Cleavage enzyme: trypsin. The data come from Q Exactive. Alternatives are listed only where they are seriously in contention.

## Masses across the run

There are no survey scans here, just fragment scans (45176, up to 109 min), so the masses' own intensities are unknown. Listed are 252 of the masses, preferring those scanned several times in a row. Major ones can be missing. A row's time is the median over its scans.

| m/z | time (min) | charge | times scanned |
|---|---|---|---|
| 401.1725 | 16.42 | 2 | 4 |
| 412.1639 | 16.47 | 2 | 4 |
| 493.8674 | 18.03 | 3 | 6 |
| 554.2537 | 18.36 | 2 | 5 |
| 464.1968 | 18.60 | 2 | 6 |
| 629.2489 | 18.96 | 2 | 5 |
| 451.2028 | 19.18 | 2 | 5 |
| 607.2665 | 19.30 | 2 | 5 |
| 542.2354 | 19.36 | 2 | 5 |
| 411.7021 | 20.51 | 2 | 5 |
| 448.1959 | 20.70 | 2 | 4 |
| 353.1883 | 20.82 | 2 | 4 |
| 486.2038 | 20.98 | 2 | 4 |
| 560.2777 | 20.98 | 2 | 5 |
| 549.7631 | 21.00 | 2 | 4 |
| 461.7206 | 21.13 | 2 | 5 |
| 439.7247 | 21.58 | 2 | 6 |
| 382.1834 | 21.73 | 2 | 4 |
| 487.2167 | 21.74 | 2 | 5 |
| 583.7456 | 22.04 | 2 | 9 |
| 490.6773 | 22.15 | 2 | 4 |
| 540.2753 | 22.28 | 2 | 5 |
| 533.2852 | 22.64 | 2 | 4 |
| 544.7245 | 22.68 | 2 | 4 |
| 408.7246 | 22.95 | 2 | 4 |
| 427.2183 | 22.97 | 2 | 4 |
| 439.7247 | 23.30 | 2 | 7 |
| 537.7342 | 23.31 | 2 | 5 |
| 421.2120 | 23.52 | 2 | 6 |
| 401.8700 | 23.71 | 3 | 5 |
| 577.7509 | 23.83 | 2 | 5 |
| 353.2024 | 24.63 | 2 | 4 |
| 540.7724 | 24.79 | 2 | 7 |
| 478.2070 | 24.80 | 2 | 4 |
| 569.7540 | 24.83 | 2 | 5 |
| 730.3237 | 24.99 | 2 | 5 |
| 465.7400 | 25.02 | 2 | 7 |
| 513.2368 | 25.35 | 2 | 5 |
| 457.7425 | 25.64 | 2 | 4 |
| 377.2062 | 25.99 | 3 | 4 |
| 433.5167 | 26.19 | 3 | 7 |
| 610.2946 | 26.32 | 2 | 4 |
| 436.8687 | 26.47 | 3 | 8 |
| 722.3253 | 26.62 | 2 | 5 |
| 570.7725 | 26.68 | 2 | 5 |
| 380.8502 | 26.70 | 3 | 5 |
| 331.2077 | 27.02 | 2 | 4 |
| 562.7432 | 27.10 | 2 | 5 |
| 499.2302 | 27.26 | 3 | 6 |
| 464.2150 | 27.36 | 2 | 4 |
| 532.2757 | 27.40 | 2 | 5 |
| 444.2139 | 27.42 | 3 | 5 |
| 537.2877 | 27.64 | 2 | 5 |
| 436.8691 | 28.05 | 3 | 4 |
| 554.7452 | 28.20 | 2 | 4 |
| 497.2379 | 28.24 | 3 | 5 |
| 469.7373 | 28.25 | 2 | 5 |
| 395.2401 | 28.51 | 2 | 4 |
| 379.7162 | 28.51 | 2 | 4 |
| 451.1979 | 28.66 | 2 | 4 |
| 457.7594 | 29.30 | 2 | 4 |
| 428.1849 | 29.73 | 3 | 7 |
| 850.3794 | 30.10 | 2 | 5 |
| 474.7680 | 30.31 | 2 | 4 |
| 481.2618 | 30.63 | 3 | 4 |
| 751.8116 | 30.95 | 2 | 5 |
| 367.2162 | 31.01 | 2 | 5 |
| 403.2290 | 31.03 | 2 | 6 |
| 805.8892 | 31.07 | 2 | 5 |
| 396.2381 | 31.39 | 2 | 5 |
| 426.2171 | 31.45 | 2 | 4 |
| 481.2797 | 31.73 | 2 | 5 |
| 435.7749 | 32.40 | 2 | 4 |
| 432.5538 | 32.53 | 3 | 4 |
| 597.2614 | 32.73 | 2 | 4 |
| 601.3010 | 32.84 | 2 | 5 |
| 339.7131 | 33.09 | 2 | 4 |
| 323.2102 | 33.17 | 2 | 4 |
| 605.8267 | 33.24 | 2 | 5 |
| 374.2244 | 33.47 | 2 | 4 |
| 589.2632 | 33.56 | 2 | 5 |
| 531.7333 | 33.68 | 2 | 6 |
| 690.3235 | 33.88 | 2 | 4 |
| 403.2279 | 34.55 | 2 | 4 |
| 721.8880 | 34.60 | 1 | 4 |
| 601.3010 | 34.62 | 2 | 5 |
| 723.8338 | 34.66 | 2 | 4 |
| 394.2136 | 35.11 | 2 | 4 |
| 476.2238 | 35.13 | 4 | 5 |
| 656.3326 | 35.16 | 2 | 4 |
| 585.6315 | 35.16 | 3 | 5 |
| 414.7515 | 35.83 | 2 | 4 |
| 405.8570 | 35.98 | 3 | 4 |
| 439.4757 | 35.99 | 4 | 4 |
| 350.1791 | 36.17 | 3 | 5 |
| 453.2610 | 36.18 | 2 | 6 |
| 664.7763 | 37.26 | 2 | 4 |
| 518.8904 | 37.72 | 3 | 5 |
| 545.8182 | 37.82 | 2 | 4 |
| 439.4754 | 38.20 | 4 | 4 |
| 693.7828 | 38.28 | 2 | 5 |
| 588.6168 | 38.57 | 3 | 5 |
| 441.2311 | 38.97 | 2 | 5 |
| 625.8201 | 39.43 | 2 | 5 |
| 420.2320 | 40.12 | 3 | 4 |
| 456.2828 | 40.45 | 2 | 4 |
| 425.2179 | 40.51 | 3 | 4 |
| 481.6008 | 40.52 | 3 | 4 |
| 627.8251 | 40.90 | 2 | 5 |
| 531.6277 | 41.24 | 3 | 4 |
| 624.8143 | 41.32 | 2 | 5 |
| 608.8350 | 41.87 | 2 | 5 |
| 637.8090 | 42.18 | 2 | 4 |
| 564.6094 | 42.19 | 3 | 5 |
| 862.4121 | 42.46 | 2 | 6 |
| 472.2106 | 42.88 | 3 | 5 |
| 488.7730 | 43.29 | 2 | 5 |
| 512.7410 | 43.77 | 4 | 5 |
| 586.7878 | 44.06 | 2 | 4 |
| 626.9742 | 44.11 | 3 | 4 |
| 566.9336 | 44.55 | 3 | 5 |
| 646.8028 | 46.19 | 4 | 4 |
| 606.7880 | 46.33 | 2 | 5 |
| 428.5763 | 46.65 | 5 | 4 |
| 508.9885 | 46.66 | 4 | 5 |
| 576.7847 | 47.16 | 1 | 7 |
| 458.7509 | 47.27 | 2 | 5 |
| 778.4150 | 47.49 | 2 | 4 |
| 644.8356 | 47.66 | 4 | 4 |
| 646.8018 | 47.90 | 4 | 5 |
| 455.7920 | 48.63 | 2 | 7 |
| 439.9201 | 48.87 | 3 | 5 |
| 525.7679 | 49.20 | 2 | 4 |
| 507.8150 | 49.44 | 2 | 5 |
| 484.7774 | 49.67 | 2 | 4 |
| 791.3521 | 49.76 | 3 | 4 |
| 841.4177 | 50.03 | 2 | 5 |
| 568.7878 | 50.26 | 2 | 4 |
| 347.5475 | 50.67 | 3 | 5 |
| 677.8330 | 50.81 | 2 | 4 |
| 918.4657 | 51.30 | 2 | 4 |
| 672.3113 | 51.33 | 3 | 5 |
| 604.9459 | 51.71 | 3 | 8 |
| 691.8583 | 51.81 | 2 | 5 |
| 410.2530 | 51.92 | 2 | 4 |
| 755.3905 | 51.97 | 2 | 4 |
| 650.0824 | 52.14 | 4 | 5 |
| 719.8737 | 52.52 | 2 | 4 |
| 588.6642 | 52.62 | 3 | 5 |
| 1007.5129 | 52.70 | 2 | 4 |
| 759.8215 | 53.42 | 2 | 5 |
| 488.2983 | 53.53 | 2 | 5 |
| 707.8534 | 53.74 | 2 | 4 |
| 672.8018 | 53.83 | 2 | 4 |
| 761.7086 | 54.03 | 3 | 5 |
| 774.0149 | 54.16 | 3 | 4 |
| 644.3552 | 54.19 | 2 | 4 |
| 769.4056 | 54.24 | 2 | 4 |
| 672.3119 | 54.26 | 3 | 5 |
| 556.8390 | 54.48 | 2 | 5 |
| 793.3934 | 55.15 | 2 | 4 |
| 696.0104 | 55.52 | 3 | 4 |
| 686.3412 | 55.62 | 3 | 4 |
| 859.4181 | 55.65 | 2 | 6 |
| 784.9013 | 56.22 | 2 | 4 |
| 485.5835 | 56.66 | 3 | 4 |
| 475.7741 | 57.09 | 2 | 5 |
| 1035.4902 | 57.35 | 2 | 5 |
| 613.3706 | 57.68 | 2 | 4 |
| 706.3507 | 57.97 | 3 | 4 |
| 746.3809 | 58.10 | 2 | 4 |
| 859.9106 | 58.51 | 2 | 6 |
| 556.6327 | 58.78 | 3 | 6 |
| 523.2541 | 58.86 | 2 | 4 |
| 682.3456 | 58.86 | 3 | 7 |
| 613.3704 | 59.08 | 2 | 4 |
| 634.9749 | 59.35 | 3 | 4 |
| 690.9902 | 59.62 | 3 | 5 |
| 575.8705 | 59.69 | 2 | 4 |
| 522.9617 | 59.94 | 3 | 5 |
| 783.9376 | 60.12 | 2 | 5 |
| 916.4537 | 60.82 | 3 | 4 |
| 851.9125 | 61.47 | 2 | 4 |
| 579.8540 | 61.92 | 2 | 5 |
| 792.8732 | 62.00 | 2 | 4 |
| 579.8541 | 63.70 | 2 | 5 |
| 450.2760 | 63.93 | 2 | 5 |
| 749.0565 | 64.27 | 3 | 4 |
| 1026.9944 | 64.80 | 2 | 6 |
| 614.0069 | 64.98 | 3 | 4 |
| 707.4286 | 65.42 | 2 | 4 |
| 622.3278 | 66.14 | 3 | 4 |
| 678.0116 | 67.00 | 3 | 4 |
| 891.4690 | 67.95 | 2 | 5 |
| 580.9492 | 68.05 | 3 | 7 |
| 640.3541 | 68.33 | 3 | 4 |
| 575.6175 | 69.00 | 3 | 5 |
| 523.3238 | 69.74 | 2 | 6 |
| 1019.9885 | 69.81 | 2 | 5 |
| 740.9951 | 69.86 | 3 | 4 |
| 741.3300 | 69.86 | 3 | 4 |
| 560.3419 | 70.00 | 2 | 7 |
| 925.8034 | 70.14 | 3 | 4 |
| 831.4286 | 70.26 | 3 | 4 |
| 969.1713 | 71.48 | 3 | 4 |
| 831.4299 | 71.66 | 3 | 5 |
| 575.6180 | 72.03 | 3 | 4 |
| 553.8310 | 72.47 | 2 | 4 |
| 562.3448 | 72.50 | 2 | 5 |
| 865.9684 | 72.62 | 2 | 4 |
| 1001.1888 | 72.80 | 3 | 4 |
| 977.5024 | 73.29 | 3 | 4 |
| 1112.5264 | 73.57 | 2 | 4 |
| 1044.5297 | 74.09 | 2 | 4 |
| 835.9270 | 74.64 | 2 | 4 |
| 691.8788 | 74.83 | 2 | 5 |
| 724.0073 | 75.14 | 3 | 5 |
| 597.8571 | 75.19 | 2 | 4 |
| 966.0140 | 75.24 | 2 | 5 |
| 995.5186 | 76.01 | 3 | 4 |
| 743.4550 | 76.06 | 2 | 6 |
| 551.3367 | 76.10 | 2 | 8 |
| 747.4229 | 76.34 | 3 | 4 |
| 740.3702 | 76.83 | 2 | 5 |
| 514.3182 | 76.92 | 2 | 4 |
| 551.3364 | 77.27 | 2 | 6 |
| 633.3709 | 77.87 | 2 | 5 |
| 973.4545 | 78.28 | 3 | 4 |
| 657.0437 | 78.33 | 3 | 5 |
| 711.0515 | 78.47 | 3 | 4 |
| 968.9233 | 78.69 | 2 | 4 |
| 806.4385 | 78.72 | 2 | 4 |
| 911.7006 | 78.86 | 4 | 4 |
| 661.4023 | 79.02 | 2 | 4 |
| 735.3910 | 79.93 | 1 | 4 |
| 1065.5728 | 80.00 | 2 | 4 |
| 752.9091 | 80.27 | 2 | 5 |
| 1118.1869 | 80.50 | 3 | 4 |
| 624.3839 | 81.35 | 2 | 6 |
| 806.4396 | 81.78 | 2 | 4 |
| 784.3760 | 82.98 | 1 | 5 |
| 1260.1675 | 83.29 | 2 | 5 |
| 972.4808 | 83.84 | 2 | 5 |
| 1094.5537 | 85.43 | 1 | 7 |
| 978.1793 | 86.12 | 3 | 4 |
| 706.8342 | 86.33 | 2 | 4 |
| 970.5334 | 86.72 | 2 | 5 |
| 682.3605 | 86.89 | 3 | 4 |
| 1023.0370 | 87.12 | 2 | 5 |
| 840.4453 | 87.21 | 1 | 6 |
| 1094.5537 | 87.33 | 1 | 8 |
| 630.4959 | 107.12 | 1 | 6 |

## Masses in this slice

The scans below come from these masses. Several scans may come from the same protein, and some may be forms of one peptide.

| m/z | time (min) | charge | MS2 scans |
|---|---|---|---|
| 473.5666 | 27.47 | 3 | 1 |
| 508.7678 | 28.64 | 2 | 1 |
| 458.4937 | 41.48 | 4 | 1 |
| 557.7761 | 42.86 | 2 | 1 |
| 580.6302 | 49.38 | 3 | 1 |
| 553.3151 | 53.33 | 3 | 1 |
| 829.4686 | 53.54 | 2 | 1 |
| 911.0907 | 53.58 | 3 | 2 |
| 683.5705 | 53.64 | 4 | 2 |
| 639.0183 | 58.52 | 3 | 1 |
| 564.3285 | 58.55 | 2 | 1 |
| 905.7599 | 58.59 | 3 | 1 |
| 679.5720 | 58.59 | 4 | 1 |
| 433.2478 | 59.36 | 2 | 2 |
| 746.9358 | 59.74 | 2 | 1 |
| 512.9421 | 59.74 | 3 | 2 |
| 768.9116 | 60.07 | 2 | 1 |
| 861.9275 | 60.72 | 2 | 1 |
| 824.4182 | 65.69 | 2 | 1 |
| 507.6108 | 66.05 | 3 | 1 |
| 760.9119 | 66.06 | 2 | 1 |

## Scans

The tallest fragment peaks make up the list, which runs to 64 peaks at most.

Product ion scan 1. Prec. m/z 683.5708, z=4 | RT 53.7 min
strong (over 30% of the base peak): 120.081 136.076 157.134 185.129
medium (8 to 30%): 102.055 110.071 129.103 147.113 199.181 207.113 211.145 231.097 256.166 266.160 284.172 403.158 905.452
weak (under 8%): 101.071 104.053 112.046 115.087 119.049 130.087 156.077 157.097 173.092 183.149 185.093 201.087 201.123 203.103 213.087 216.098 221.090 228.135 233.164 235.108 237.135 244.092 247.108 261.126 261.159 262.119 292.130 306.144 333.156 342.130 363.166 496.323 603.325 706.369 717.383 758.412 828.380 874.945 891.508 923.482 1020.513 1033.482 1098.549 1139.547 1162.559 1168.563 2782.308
Peptide matches: {"ALAAYGVAETEYSNEEQM[Oxidation]FDLVHK": "90%"}
Protein: Fructose-bisphosphate aldolase class 1 (fda, S5ZL84, Treponema pedis)
Peak assignments: 136.076 (imm Y) | 157.134 (a(2)) | 120.081 (imm F) | 185.129 (b(2)) | 284.172 (y(2)) | 102.055 (imm E) | 129.103 (y(1)-H2O) | 256.166 (b(3)) | 110.071 (imm H) | 231.097 (int(ET)) | 147.113 (y(1)) | 207.113 (int(AY-CO)) | 266.160 (y(2)-H2O) | 905.452 (y(7)) | 203.103 (int(ET-CO)) | 244.092 (int(NE)) | 758.412 (y(6)) | 235.108 (int(AY)) | 221.090 (int(YG)) | 201.087 (int(AE)) | 292.130 (int(AYG)) | 213.087 (int(ET-H2O)) | 101.071 (imm Q) | 228.135 (int(GVA)) | 363.166 (int(AAYG)) | 216.098 (int(NE-CO)) | 237.135 (int(VH)) | 157.097 (int(GV)) | 130.087 (y(1)-NH3) | 717.383 (b(8)) | 496.323 (y(4)) | 104.053 (imm M) | 173.092 (int(AE-CO)) | 306.144 (int(AAY)) | 1162.559 (y(9)) | 828.380 (y(13)++)

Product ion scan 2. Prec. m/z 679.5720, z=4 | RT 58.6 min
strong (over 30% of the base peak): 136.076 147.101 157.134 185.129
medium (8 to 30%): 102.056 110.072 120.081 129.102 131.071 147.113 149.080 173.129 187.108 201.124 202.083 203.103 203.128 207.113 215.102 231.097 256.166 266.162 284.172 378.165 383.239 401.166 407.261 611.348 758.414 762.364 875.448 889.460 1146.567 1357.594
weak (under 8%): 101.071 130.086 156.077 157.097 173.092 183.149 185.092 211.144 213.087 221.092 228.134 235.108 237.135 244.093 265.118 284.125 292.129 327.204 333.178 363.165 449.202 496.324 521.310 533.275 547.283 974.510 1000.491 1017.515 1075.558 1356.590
Relative to scan 1, this peptide measures about 16.00 Da lighter. Recurring here: that scan's b(2), b(3), y(1), y(2), y(4) and y(6). Moved by the same mass: that scan's y(7) to 889.460, y(9) to 1146.567.
Peptide matches: {"ALAAYGVAETEYSNEEQMFDLVHK": "99%"}
Protein: Fructose-bisphosphate aldolase class 1 (fda, S5ZL84, Treponema pedis)
Peak assignments: 136.076 (imm Y) | 157.134 (a(2)) | 185.129 (b(2)) | 102.056 (imm E) | 284.172 (y(2)) | 110.072 (imm H) | 129.102 (y(1)-H2O) | 256.166 (b(3)) | 758.414 (y(6)) | 120.081 (imm F) | 231.097 (int(ET)) | 889.460 (y(7)) | 266.162 (y(2)-H2O) | 147.113 (y(1)) | 203.103 (int(ET-CO)) | 611.348 (y(5)) | 383.239 (y(3)) | 202.083 (int(SN)) | 1146.567 (y(9)) | 207.113 (int(AY-CO)) | 213.087 (int(ET-H2O)) | 101.071 (imm Q) | 221.092 (int(YG)) | 235.108 (int(AY)) | 496.324 (y(4)) | 157.097 (int(GV)) | 363.165 (int(AAYG)) | 130.086 (y(1)-NH3) | 237.135 (int(VH)) | 1000.491 (y(8)-NH3) | 228.134 (int(GVA)) | 547.283 (b(6)) | 292.129 (int(AYG)) | 244.093 (int(NE)) | 327.204 (b(4)) | 1017.515 (y(8))

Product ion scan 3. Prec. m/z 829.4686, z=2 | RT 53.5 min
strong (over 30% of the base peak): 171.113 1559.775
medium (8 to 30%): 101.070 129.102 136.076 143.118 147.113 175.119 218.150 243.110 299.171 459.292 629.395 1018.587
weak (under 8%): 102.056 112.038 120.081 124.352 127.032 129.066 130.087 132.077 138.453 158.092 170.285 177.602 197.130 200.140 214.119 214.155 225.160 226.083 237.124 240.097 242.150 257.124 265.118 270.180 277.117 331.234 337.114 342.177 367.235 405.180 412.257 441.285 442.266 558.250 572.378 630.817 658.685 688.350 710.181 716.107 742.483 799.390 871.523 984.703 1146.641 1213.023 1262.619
Peptide matches: {"AVVNQQFELGIQIAK": "99%"}
Protein: Fructose-bisphosphate aldolase class 1 (fda, S5ZL84, Treponema pedis)
Peak assignments: 171.113 (b(2)) | 143.118 (a(2)) | 1018.587 (y(9)) | 629.395 (y(6)) | 218.150 (y(2)) | 101.070 (imm Q) | 459.292 (y(4)) | 299.171 (int(GIQ)) | 129.102 (y(1)-H2O) | 147.113 (y(1)) | 412.257 (int(LGIQ)) | 120.081 (imm F) | 331.234 (y(3)) | 742.483 (y(7)) | 442.266 (y(4)-NH3) | 572.378 (y(5)) | 1146.641 (y(10)) | 270.180 (b(3)) | 342.177 (int(VNQ)) | 871.523 (y(8)) | 441.285 (y(4)-H2O) | 102.056 (imm E) | 200.140 (y(2)-H2O) | 130.087 (y(1)-NH3)

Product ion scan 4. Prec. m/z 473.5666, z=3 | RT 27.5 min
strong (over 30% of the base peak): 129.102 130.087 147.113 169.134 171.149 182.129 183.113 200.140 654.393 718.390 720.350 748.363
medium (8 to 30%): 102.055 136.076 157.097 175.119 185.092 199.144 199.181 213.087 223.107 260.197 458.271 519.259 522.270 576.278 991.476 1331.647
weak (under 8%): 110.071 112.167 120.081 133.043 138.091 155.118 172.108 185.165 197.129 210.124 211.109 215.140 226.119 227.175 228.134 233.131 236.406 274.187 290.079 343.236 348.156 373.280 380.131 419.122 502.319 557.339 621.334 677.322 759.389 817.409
Peptide matches: {"SPDKAEC[Carbamidomethyl]EEILK": "90%"}
Protein: Fructose-bisphosphate aldolase class 1 (fda, S5ZL84, Treponema pedis)
Peak assignments: 129.102 (y(1)-H2O) | 147.113 (y(1)) | 130.087 (y(1)-NH3) | 157.097 (a(2)) | 1331.647 (y(11)) | 102.055 (imm E) | 260.197 (y(2)) | 991.476 (y(8)) | 185.092 (b(2)) | 373.280 (y(3)) | 502.319 (y(4)) | 133.043 (imm C(cam))

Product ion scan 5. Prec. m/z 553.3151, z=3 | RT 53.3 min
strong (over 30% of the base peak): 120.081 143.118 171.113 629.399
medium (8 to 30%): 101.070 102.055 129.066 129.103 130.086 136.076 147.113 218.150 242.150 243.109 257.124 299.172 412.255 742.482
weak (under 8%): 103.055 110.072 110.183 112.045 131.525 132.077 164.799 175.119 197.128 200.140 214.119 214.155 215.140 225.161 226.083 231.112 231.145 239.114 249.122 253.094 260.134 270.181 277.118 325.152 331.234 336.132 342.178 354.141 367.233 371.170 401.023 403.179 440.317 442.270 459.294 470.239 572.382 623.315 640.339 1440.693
Same neutral mass as scan 3, at another charge and at about the same time. Recurring here: that scan's b(3), y(1), y(2), y(3), y(4), y(5), y(6) and y(7).
Peptide matches: {"AVVNQQFELGIQIAK": "99%"}
Protein: Fructose-bisphosphate aldolase class 1 (fda, S5ZL84, Treponema pedis)
Peak assignments: 120.081 (imm F) | 143.118 (a(2)) | 629.399 (y(6)) | 171.113 (b(2)) | 742.482 (y(7)) | 101.070 (imm Q) | 129.103 (y(1)-H2O) | 299.172 (int(GIQ)) | 102.055 (imm E) | 147.113 (y(1)) | 218.150 (y(2)) | 412.255 (int(LGIQ)) | 242.150 (int(IQ)) | 130.086 (y(1)-NH3) | 243.109 (int(NQ)) | 257.124 (int(QQ)) | 214.119 (int(VN)) | 270.181 (b(3)) | 371.170 (int(NQQ)) | 331.234 (y(3)) | 249.122 (int(FE-CO)) | 442.270 (y(4)-NH3) | 640.339 (b(6)) | 200.140 (y(2)-H2O) | 342.178 (int(VNQ)) | 623.315 (b(6)-NH3) | 214.155 (int(IQ-CO)) | 470.239 (int(VNQQ)) | 459.294 (y(4)) | 572.382 (y(5)) | 277.118 (int(FE))

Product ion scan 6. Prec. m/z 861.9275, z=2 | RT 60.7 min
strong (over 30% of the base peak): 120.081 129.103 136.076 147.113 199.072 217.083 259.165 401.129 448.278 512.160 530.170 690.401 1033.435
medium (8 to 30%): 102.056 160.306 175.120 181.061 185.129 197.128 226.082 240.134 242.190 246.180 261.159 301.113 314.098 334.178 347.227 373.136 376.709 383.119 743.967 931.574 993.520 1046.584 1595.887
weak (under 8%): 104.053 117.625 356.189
Peptide matches: {"[Gln->pyro-Glu]-QSDSEFDKILETTVK": "99%"}
Protein: Fructose-bisphosphate aldolase class 1 (fda, S5ZL84, Treponema pedis)
Peak assignments: 147.113 (y(1)) | 129.103 (y(1)-H2O) | 199.072 (b(2)) | 401.129 (b(4)) | 120.081 (imm F) | 512.160 (b(5)-H2O) | 690.401 (y(6)) | 217.083 (int(SE)) | 1033.435 (b(9)) | 530.170 (b(5)) | 448.278 (y(4)) | 931.574 (y(8)) | 383.119 (b(4)-H2O) | 246.180 (y(2)) | 102.056 (imm E) | 314.098 (b(3)) | 347.227 (y(3)) | 181.061 (b(2)-H2O) | 373.136 (a(4))

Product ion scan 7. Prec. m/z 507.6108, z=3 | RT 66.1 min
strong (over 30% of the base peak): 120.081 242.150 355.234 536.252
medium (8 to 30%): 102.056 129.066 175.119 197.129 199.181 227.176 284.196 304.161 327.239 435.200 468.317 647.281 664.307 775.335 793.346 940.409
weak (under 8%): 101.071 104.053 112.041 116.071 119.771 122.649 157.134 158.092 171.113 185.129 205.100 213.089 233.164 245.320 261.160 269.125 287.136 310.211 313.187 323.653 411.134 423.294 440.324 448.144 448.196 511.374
Peptide matches: {"ILGAILFEQTMER": "99%"}
Protein: Fructose-bisphosphate aldolase class 1 (fda, S5ZL84, Treponema pedis)
Peak assignments: 120.081 (imm F) | 242.150 (int(LGA)) | 355.234 (b(4)) | 536.252 (y(4)) | 199.181 (a(2)) | 175.119 (y(1)) | 664.307 (y(5)) | 435.200 (y(3)) | 227.176 (b(2)) | 940.409 (y(7)) | 793.346 (y(6)) | 647.281 (y(5)-NH3) | 102.056 (imm E) | 468.317 (b(5)) | 327.239 (a(4)) | 284.196 (b(3)) | 304.161 (y(2)) | 775.335 (y(6)-H2O) | 129.066 (int(GA)) | 101.071 (imm Q) | 323.653 (y(5)-H2O++) | 171.113 (int(LG)) | 157.134 (int(AI-CO)) | 440.324 (a(5)) | 185.129 (int(AI)) | 233.164 (int(LF-CO)) | 287.136 (y(2)-NH3) | 104.053 (imm M) | 158.092 (y(1)-NH3) | 261.160 (int(LF))

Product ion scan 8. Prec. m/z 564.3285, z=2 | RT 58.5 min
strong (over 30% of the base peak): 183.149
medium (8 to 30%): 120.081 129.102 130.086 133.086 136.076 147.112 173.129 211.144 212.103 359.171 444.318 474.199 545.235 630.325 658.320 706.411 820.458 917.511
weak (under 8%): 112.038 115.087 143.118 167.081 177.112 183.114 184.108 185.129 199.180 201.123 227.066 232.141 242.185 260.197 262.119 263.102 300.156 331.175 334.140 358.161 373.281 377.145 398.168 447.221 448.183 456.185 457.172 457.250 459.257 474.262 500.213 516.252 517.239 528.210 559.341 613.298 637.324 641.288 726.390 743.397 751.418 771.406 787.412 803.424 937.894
Peptide matches: {"PIPNFDALLK": "99%"}
Protein: Fructose-bisphosphate aldolase class 1 (fda, S5ZL84, Treponema pedis)
Peak assignments: 183.149 (a(2)) | 474.199 (int(PNFD)) | 212.103 (int(PN)) | 545.235 (int(PNFDA)) | 917.511 (y(8)) | 147.112 (y(1)) | 820.458 (y(7)) | 658.320 (int(PNFDAL)) | 211.144 (b(2)) | 120.081 (imm F) | 129.102 (y(1)-H2O) | 706.411 (y(6)) | 444.318 (y(4)) | 359.171 (int(PNF)) | 130.086 (y(1)-NH3) | 459.257 (y(8)++) | 260.197 (y(2)) | 334.140 (int(FDA)) | 559.341 (y(5)) | 448.183 (int(NFDA)) | 300.156 (int(DAL)) | 377.145 (int(NFD)) | 184.108 (int(PN-CO)) | 262.119 (int(NF)) | 447.221 (int(FDAL)) | 373.281 (y(3)) | 803.424 (y(7)-NH3) | 242.185 (y(2)-H2O) | 185.129 (int(AL)) | 263.102 (int(FD))

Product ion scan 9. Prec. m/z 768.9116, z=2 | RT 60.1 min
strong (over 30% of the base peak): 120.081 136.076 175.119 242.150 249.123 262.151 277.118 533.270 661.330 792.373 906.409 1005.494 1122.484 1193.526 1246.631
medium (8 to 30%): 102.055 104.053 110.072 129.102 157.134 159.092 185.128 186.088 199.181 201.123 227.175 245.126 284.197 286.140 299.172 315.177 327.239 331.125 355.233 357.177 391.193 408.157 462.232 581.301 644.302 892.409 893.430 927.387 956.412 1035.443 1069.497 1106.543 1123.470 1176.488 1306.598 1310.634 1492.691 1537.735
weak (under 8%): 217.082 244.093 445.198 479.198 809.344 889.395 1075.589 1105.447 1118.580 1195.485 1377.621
Against scan 7, this peptide measures about 16.00 Da heavier. The peaks in common include that scan's b(2), b(3), b(4) and y(1). Moved by the same mass: scan 7's y(6) to 809.344, y(7) to 956.412.
Peptide matches: {"ILGAILFEQTM[Oxidation]ER": "99%"}
Protein: Fructose-bisphosphate aldolase class 1 (fda, S5ZL84, Treponema pedis)
Peak assignments: 120.081 (imm F) | 1005.494 (y(8)-CH4SO) | 1246.631 (y(11)-CH4SO) | 175.119 (y(1)) | 355.233 (b(4)) | 199.181 (a(2)) | 892.409 (y(7)-CH4SO) | 102.055 (imm E) | 327.239 (a(4)) | 104.053 (imm M) | 284.197 (b(3)) | 227.175 (b(2)) | 1069.497 (y(8)) | 956.412 (y(7)) | 1310.634 (y(11)) | 809.344 (y(6)) | 1118.580 (y(9)-CH4SO)

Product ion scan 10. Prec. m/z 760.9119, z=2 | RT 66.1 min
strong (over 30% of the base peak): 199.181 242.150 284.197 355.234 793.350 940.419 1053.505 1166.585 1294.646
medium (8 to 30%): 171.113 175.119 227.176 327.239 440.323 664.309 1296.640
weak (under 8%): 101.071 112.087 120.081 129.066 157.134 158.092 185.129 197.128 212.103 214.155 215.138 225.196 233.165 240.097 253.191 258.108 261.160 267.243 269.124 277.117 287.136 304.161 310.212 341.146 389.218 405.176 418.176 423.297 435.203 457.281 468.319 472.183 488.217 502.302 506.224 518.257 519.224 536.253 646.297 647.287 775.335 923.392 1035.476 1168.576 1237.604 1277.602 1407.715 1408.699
The same neutral mass as scan 7, in a different charge state and at about the same time. Recurring here: that scan's b(5), y(1), y(2), y(3), y(4), y(5), y(6) and y(7).
Peptide matches: {"ILGAILFEQTMER": "99%"}
Protein: Fructose-bisphosphate aldolase class 1 (fda, S5ZL84, Treponema pedis)
Peak assignments: 1053.505 (y(8)) | 1294.646 (y(11)) | 940.419 (y(7)) | 199.181 (a(2)) | 284.197 (b(3)) | 355.234 (b(4)) | 242.150 (int(LGA)) | 1166.585 (y(9)) | 793.350 (y(6)) | 227.176 (b(2)) | 327.239 (a(4)) | 175.119 (y(1)) | 664.309 (y(5)) | 171.113 (int(LG)) | 440.323 (a(5)) | 536.253 (y(4)) | 468.319 (b(5)) | 647.287 (y(5)-NH3) | 120.081 (imm F) | 157.134 (int(AI-CO)) | 775.335 (y(6)-H2O) | 435.203 (y(3)) | 233.165 (int(LF-CO)) | 277.117 (int(FE)) | 304.161 (y(2)) | 129.066 (int(GA)) | 185.129 (int(AI)) | 158.092 (y(1)-NH3) | 287.136 (y(2)-NH3) | 101.071 (imm Q) | 261.160 (int(LF)) | 923.392 (y(7)-NH3) | 418.176 (y(3)-NH3) | 258.108 (int(EQ)) | 405.176 (int(FEQ)) | 240.097 (int(EQ-H2O)) | 112.087 (imm R-NH3) | 646.297 (y(5)-H2O) | 519.224 (y(4)-NH3) | 506.224 (int(FEQT))

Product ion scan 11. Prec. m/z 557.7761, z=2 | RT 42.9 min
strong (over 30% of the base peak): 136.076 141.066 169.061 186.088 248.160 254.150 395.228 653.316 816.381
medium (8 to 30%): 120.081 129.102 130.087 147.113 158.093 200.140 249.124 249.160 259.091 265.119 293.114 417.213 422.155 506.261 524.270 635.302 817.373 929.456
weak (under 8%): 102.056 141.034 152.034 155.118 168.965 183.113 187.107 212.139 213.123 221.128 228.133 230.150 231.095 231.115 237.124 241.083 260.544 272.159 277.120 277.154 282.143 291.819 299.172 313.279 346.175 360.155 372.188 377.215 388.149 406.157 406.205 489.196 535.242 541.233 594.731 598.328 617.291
Peptide matches: {"ANLYEEFTK": "99%"}
Protein: Fructose-bisphosphate aldolase class 1 (fda, S5ZL84, Treponema pedis)
Peak assignments: 186.088 (b(2)) | 169.061 (b(2)-NH3) | 136.076 (imm Y) | 653.316 (y(5)) | 248.160 (y(2)) | 816.381 (y(6)) | 395.228 (y(3)) | 422.155 (int(YEE)) | 524.270 (y(4)) | 120.081 (imm F) | 147.113 (y(1)) | 129.102 (y(1)-H2O) | 293.114 (int(YE)) | 929.456 (y(7)) | 259.091 (int(EE)) | 200.140 (int(NL-CO)) | 635.302 (y(5)-H2O) | 130.087 (y(1)-NH3) | 249.160 (int(LY-CO)) | 249.124 (int(FT)) | 265.119 (int(YE-CO)) | 506.261 (y(4)-H2O) | 158.093 (a(2)) | 230.150 (y(2)-H2O) | 277.154 (int(LY)) | 241.083 (int(EE-H2O)) | 299.172 (b(3)) | 377.215 (y(3)-H2O) | 277.120 (int(EF)) | 221.128 (int(FT-CO)) | 228.133 (int(NL)) | 282.143 (b(3)-NH3) | 102.056 (imm E) | 535.242 (int(LYEE)) | 231.115 (int(FT-H2O))

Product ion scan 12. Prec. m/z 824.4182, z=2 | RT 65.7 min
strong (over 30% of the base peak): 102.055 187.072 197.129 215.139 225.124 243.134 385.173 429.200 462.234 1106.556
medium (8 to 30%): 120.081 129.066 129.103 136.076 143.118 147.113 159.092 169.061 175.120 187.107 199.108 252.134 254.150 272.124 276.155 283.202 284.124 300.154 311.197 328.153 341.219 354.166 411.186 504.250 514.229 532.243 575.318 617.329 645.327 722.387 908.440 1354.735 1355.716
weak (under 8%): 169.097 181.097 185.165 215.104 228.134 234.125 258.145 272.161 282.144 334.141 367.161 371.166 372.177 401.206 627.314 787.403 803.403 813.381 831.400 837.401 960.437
Peptide matches: {"EIEGIPTADFLWEK": "99%"}
Protein: Fructose-bisphosphate aldolase class 1 (fda, S5ZL84, Treponema pedis)
Peak assignments: 215.139 (a(2)) | 1106.556 (y(9)) | 187.072 (int(EG)) | 225.124 (b(2)-H2O) | 385.173 (int(PTAD)) | 102.055 (a(1)) | 243.134 (b(2)) | 462.234 (y(3)) | 429.200 (b(4)) | 354.166 (b(3)-H2O) | 645.327 (int(PTADFL)) | 120.081 (imm F) | 532.243 (int(PTADF)) | 159.092 (imm W) | 411.186 (b(4)-H2O) | 575.318 (y(4)) | 300.154 (int(IEG)) | 129.103 (y(1)-H2O) | 722.387 (y(5)) | 147.113 (y(1)) | 276.155 (y(2)) | 169.061 (int(EG-H2O)) | 199.108 (int(PT)) | 181.097 (int(PT-H2O)) | 334.141 (int(ADF)) | 258.145 (y(2)-H2O) | 401.206 (a(4)) | 282.144 (int(IEG-H2O)) | 372.177 (b(3))

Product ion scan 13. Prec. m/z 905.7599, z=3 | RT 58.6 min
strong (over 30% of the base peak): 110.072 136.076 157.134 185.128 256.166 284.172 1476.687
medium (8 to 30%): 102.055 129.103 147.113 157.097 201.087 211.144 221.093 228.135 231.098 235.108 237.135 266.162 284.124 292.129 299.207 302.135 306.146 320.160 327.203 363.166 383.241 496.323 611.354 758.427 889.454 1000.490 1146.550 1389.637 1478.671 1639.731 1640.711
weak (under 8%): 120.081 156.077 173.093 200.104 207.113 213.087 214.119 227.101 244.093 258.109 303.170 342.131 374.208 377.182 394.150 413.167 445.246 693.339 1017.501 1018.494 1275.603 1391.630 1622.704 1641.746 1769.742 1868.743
Same neutral mass as scan 2, in a different charge state and at about the same time. Shared peaks include scan 2's y(2), y(3), y(4), y(5), y(6), y(7), y(8) and y(9).
Peptide matches: {"ALAAYGVAETEYSNEEQMFDLVHK": "99%"}
Protein: Fructose-bisphosphate aldolase class 1 (fda, S5ZL84, Treponema pedis)
Peak assignments: 256.166 (b(3)) | 185.128 (b(2)) | 157.134 (a(2)) | 136.076 (imm Y) | 284.172 (y(2)) | 110.072 (imm H) | 1476.687 (y(12)) | 266.162 (y(2)-H2O) | 758.427 (y(6)) | 201.087 (int(AE)) | 327.203 (b(4)) | 129.103 (y(1)-H2O) | 611.354 (y(5)) | 1146.550 (y(9)) | 221.093 (int(YG)) | 889.454 (y(7)) | 496.323 (y(4)) | 306.146 (int(AAY)) | 228.135 (int(GVA)) | 292.129 (int(AYG)) | 1389.637 (y(11)) | 231.098 (int(ET)) | 102.055 (imm E) | 235.108 (int(AY)) | 299.207 (a(4)) | 1639.731 (y(13)) | 147.113 (y(1)) | 284.124 (int(AET-H2O)) | 383.241 (y(3)) | 302.135 (int(AET)) | 363.166 (int(AAYG)) | 320.160 (int(YGV)) | 157.097 (int(GV)) | 237.135 (int(VH)) | 1000.490 (y(8)-NH3) | 213.087 (int(ET-H2O)) | 207.113 (int(AY-CO)) | 120.081 (imm F) | 1017.501 (y(8)) | 1275.603 (y(10)) | 173.093 (int(AE-CO)) | 244.093 (int(NE)) | 258.109 (int(EQ)) | 1622.704 (y(13)-NH3)

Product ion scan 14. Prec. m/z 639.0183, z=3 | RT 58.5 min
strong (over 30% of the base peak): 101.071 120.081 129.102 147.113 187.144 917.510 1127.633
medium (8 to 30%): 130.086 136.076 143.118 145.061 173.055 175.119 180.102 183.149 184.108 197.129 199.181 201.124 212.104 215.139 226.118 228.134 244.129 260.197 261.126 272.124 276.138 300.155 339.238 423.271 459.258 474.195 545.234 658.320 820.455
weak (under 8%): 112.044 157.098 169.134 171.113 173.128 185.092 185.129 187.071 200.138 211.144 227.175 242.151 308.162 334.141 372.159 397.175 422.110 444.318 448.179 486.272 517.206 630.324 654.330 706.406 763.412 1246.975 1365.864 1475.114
Relative to scan 8, this peptide measures about 787.39 Da heavier. The peaks in common include that scan's y(1), y(2), y(4), y(7), y(8) and y(8)++.
Peptide matches: {"DGVQLM[Oxidation]KPIPNFDALLK": "99%"}
Protein: Fructose-bisphosphate aldolase class 1 (fda, S5ZL84, Treponema pedis)
Peak assignments: 917.510 (y(8)) | 129.102 (y(1)-H2O) | 187.144 (y(3)++) | 101.071 (imm Q) | 147.113 (y(1)) | 120.081 (imm F) | 212.104 (int(PN)) | 183.149 (int(PI-CO)) | 272.124 (b(3)) | 545.234 (int(PNFDA)) | 173.055 (b(2)) | 474.195 (int(PNFD)) | 260.197 (y(2)) | 130.086 (y(1)-NH3) | 276.138 (int(M[Oxidation]K)) | 244.129 (a(3)) | 199.181 (int(LL-CO)) | 228.134 (int(VQ)) | 820.455 (y(7)) | 300.155 (int(DAL)) | 658.320 (int(PNFDAL)) | 459.258 (y(8)++) | 184.108 (int(PN-CO)) | 339.238 (int(KPI)) | 261.126 (int(LM[Oxidation])) | 145.061 (a(2)) | 157.098 (int(GV)) | 334.141 (int(FDA)) | 444.318 (y(4)) | 242.151 (int(QL)) | 486.272 (int(LM[Oxidation]KP)) | 185.129 (int(AL)) | 227.175 (int(LL)) | 200.138 (int(VQ-CO)) | 448.179 (int(NFDA)) | 187.071 (int(DA)) | 211.144 (int(PI))

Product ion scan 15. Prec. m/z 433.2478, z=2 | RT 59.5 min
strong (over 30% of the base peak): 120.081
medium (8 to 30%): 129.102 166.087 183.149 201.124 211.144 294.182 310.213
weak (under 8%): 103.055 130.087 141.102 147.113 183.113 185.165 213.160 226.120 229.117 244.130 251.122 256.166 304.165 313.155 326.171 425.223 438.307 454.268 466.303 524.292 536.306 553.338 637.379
Peptide matches: {"DLLVMFK": "99%"}
Protein: Fructose-bisphosphate aldolase class 1 (fda, S5ZL84, Treponema pedis)
Peak assignments: 120.081 (imm F) | 201.124 (a(2)) | 129.102 (y(1)-H2O) | 294.182 (y(2)) | 213.160 (int(LV)) | 147.113 (y(1)) | 425.223 (y(3)) | 185.165 (int(LV-CO)) | 229.117 (b(2)) | 637.379 (y(5)) | 524.292 (y(4)) | 130.087 (y(1)-NH3)

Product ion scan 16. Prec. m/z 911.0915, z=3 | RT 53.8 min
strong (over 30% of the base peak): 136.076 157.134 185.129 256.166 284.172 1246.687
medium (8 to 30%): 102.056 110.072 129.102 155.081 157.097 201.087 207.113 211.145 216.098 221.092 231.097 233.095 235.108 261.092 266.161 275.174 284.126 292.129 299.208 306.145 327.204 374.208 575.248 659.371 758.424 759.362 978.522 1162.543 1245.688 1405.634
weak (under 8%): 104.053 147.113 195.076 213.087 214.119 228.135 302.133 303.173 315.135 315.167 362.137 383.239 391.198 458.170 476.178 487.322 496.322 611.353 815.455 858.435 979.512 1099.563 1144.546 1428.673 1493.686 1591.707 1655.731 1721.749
Same neutral mass as scan 1, in a different charge state and at about the same time. Recurring here: scan 1's b(2), b(3), y(1), y(2), y(4), y(6) and y(9).
Peptide matches: {"ALAAYGVAETEYSNEEQM[Oxidation]FDLVHK": "99%"}
Protein: Fructose-bisphosphate aldolase class 1 (fda, S5ZL84, Treponema pedis)
Peak assignments: 185.129 (b(2)) | 256.166 (b(3)) | 157.134 (a(2)) | 136.076 (imm Y) | 284.172 (y(2)) | 110.072 (imm H) | 327.204 (b(4)) | 129.102 (y(1)-H2O) | 201.087 (int(AE)) | 306.145 (int(AAY)) | 758.424 (y(6)) | 266.161 (y(2)-H2O) | 235.108 (int(AY)) | 221.092 (int(YG)) | 292.129 (int(AYG)) | 299.208 (a(4)) | 231.097 (int(ET)) | 207.113 (int(AY-CO)) | 1162.543 (y(9)) | 102.056 (imm E) | 157.097 (int(GV)) | 284.126 (int(AET-H2O)) | 1405.634 (y(11)) | 104.053 (imm M) | 496.322 (y(4)) | 213.087 (int(ET-H2O)) | 1428.673 (y(12)-CH4SO) | 383.239 (y(3)) | 1655.731 (y(13)) | 611.353 (y(5)) | 302.133 (int(AET)) | 228.135 (int(GVA)) | 391.198 (int(AYGV)) | 1144.546 (y(9)-H2O) | 147.113 (y(1))
Probably mixed in: METNVPGIYGVGDVIQK/2 at m/z 910.47, with 261.092 (b(2)) | 362.137 (b(3)) | 476.178 (b(4)) | 487.322 (y(4)) | 575.248 (b(5)) | 659.371 (y(6)) | 978.522 (y(9)) | 1245.688 (y(12))

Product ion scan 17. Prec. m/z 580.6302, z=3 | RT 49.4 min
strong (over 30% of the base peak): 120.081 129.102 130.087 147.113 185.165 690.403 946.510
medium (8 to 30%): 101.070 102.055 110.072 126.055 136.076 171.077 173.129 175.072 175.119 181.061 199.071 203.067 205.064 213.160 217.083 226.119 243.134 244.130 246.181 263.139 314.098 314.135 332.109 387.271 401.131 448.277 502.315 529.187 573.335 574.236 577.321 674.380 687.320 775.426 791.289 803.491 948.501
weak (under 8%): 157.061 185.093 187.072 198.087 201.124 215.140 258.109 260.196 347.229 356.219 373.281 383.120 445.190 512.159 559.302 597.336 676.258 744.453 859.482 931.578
Against scan 6, the neutral mass is about 17.03 Da heavier. Recurring here: that scan's y(1), y(2), y(3), y(4), y(6) and y(8).
Peptide matches: {"QSDSEFDKILETTVK": "99%"}
Protein: Fructose-bisphosphate aldolase class 1 (fda, S5ZL84, Treponema pedis)
Peak assignments: 129.102 (y(1)-H2O) | 120.081 (imm F) | 690.403 (y(6)) | 147.113 (y(1)) | 130.087 (y(1)-NH3) | 199.071 (b(2)-NH3) | 791.289 (b(7)-H2O) | 803.491 (y(7)) | 577.321 (y(5)) | 332.109 (int(DSE)) | 448.277 (y(4)) | 529.187 (b(5)-H2O) | 102.055 (imm E) | 101.070 (a(1)) | 246.181 (y(2)) | 401.131 (b(4)-NH3) | 314.098 (b(3)-NH3) | 347.229 (y(3)) | 198.087 (b(2)-H2O) | 676.258 (b(6)-H2O) | 356.219 (int(ILE)) | 931.578 (y(8))
Probably mixed in: VLSDEIELIK/2 at m/z 579.84, with 213.160 (b(2)) | 260.196 (y(2)) | 373.281 (y(3)) | 744.453 (y(6)) | 859.482 (y(7)) | 946.510 (y(8))

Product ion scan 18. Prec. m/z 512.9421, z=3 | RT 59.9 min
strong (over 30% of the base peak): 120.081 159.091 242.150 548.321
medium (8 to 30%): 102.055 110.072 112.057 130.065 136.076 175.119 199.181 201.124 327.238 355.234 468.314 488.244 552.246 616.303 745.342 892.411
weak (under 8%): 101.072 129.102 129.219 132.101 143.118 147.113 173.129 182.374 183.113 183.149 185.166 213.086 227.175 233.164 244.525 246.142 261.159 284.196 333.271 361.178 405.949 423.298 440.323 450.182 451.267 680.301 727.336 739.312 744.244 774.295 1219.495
The same neutral mass as scan 9, at another charge and at about the same time. Recurring here: that scan's b(2), b(3), b(4) and y(1).
Peptide matches: {"ILGAILFEQTM[Oxidation]ER": "99%"}
Protein: Fructose-bisphosphate aldolase class 1 (fda, S5ZL84, Treponema pedis)
Peak assignments: 120.081 (imm F) | 242.150 (int(LGA)) | 175.119 (y(1)) | 199.181 (a(2)) | 355.234 (b(4)) | 745.342 (y(6)-CH4SO) | 892.411 (y(7)-CH4SO) | 102.055 (imm E) | 616.303 (y(5)-CH4SO) | 327.238 (a(4)) | 552.246 (y(4)) | 488.244 (y(4)-CH4SO) | 468.314 (b(5)) | 284.196 (b(3)) | 227.175 (b(2)) | 680.301 (y(5)) | 440.323 (a(5)) | 101.072 (imm Q)

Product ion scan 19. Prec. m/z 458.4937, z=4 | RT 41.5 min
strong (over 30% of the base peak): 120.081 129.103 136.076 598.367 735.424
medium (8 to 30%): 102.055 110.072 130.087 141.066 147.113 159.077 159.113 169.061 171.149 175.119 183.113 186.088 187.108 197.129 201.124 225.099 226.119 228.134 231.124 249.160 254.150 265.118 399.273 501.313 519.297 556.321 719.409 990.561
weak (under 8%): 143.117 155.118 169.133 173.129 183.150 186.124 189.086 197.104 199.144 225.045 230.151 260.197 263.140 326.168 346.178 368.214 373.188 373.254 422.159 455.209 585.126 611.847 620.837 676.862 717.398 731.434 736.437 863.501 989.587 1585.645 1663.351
Peptide matches: {"ANLYEEFTKHPQVVR": "99%"}
Protein: Fructose-bisphosphate aldolase class 1 (fda, S5ZL84, Treponema pedis)
Peak assignments: 598.367 (y(5)) | 136.076 (imm Y) | 120.081 (imm F) | 735.424 (y(6)) | 110.072 (imm H) | 175.119 (y(1)) | 186.088 (b(2)) | 102.055 (imm E) | 169.061 (b(2)-NH3) | 556.321 (y(9)++) | 501.313 (y(4)) | 373.254 (y(3)) | 620.837 (y(10)++) | 368.214 (y(6)++)

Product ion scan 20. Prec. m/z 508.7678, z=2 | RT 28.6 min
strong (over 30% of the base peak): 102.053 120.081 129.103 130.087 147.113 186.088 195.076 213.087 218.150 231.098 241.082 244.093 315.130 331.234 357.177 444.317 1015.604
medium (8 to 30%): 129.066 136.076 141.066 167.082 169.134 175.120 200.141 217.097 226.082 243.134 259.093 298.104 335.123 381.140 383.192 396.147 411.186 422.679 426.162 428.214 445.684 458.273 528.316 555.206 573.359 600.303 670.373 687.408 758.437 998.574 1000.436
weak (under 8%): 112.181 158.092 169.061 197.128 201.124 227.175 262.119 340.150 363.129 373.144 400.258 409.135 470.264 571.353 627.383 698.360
Peptide matches: {"EEANELLAK": "99%"}
Protein: Fructose-bisphosphate aldolase class 1 (fda, S5ZL84, Treponema pedis)
Peak assignments: 129.103 (y(1)-H2O) | 218.150 (y(2)) | 147.113 (y(1)) | 331.234 (y(3)) | 102.053 (a(1)) | 231.098 (a(2)) | 130.087 (y(1)-NH3) | 244.093 (int(NE)) | 315.130 (int(EAN)) | 241.082 (b(2)-H2O) | 357.177 (int(NEL)) | 444.317 (y(4)) | 186.088 (int(AN)) | 687.408 (y(6)) | 758.437 (y(7)) | 555.206 (b(5)-H2O) | 428.214 (int(ANEL)) | 573.359 (y(5)) | 259.093 (b(2)) | 243.134 (int(EL)) | 426.162 (b(4)-H2O) | 226.082 (int(NE-H2O)) | 200.141 (y(2)-H2O) | 670.373 (y(6)-NH3) | 470.264 (int(NELL)) | 227.175 (int(LL)) | 201.124 (y(2)-NH3) | 158.092 (int(AN-CO))

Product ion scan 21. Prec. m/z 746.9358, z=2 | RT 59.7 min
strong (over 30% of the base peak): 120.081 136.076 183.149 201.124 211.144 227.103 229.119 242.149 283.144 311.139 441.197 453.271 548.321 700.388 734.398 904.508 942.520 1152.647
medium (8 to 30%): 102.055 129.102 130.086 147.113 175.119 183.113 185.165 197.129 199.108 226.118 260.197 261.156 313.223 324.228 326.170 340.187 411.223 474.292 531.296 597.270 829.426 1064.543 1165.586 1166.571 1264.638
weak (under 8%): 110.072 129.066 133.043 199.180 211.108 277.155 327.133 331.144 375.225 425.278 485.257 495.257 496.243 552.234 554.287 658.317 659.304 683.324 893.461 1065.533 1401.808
Peptide matches: {"AGLVPIIEPEVDIK": "99%"}
Protein: Fructose-bisphosphate aldolase class 1 (fda, S5ZL84, Treponema pedis)
Peak assignments: 242.149 (b(3)) | 700.388 (y(6)) | 1152.647 (y(10)) | 441.197 (int(PEVD)) | 453.271 (int(PIIE)) | 942.520 (y(8)) | 340.187 (int(IEP)) | 129.102 (y(1)-H2O) | 260.197 (y(2)) | 147.113 (y(1)) | 829.426 (y(7)) | 324.228 (int(PII)) | 474.292 (y(4)) | 326.170 (int(PEV)) | 130.086 (y(1)-NH3) | 102.055 (imm E) | 375.225 (y(3)) | 129.066 (b(2)) | 554.287 (int(PEVDI))
Probably mixed in: EVVTC[Carbamidomethyl]GLWPLYR/2 at m/z 746.89, with 175.119 (y(1)) | 229.119 (b(2)) | 548.321 (y(4)) | 734.398 (y(5)) | 904.508 (y(7)) | 1165.586 (y(9))

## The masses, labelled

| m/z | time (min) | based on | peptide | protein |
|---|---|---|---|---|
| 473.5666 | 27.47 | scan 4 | SPDKAEC[Carbamidomethyl]EEILK | fda |
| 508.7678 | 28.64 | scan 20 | EEANELLAK | fda |
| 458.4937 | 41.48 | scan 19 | ANLYEEFTKHPQVVR | fda |
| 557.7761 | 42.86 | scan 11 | ANLYEEFTK | fda |
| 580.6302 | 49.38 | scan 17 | QSDSEFDKILETTVK | fda |
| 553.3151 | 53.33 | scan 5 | AVVNQQFELGIQIAK | fda |
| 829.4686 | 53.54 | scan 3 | AVVNQQFELGIQIAK | fda |
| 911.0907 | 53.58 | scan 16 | ALAAYGVAETEYSNEEQM[Oxidation]FDLVHK | fda |
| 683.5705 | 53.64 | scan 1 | ALAAYGVAETEYSNEEQM[Oxidation]FDLVHK | fda |
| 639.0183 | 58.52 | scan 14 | DGVQLM[Oxidation]KPIPNFDALLK | fda |
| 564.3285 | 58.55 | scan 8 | PIPNFDALLK | fda |
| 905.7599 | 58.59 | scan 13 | ALAAYGVAETEYSNEEQMFDLVHK | fda |
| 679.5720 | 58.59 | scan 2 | ALAAYGVAETEYSNEEQMFDLVHK | fda |
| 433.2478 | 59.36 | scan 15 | DLLVMFK | fda |
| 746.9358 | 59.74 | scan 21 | AGLVPIIEPEVDIK | fda |
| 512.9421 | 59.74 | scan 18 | ILGAILFEQTM[Oxidation]ER | fda |
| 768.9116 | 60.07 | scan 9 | ILGAILFEQTM[Oxidation]ER | fda |
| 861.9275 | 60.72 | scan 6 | [Gln->pyro-Glu]-QSDSEFDKILETTVK | fda |
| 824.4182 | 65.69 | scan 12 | EIEGIPTADFLWEK | fda |
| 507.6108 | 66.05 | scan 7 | ILGAILFEQTMER | fda |
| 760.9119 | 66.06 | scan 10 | ILGAILFEQTMER | fda |

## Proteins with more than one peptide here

- Scans 1, 2, 3, 4, 5, 6, 7, 8, 9, 10, 11, 12, 13, 14, 15, 16, 17, 18, 19, 20 and 21: 13 peptides of Fructose-bisphosphate aldolase class 1 (fda, S5ZL84, Treponema pedis). These scans cover residues 39-62, 78-104, 122-138, 164-204, 217-223, 230-244, 255-263 and 283-297 of its 305 residues.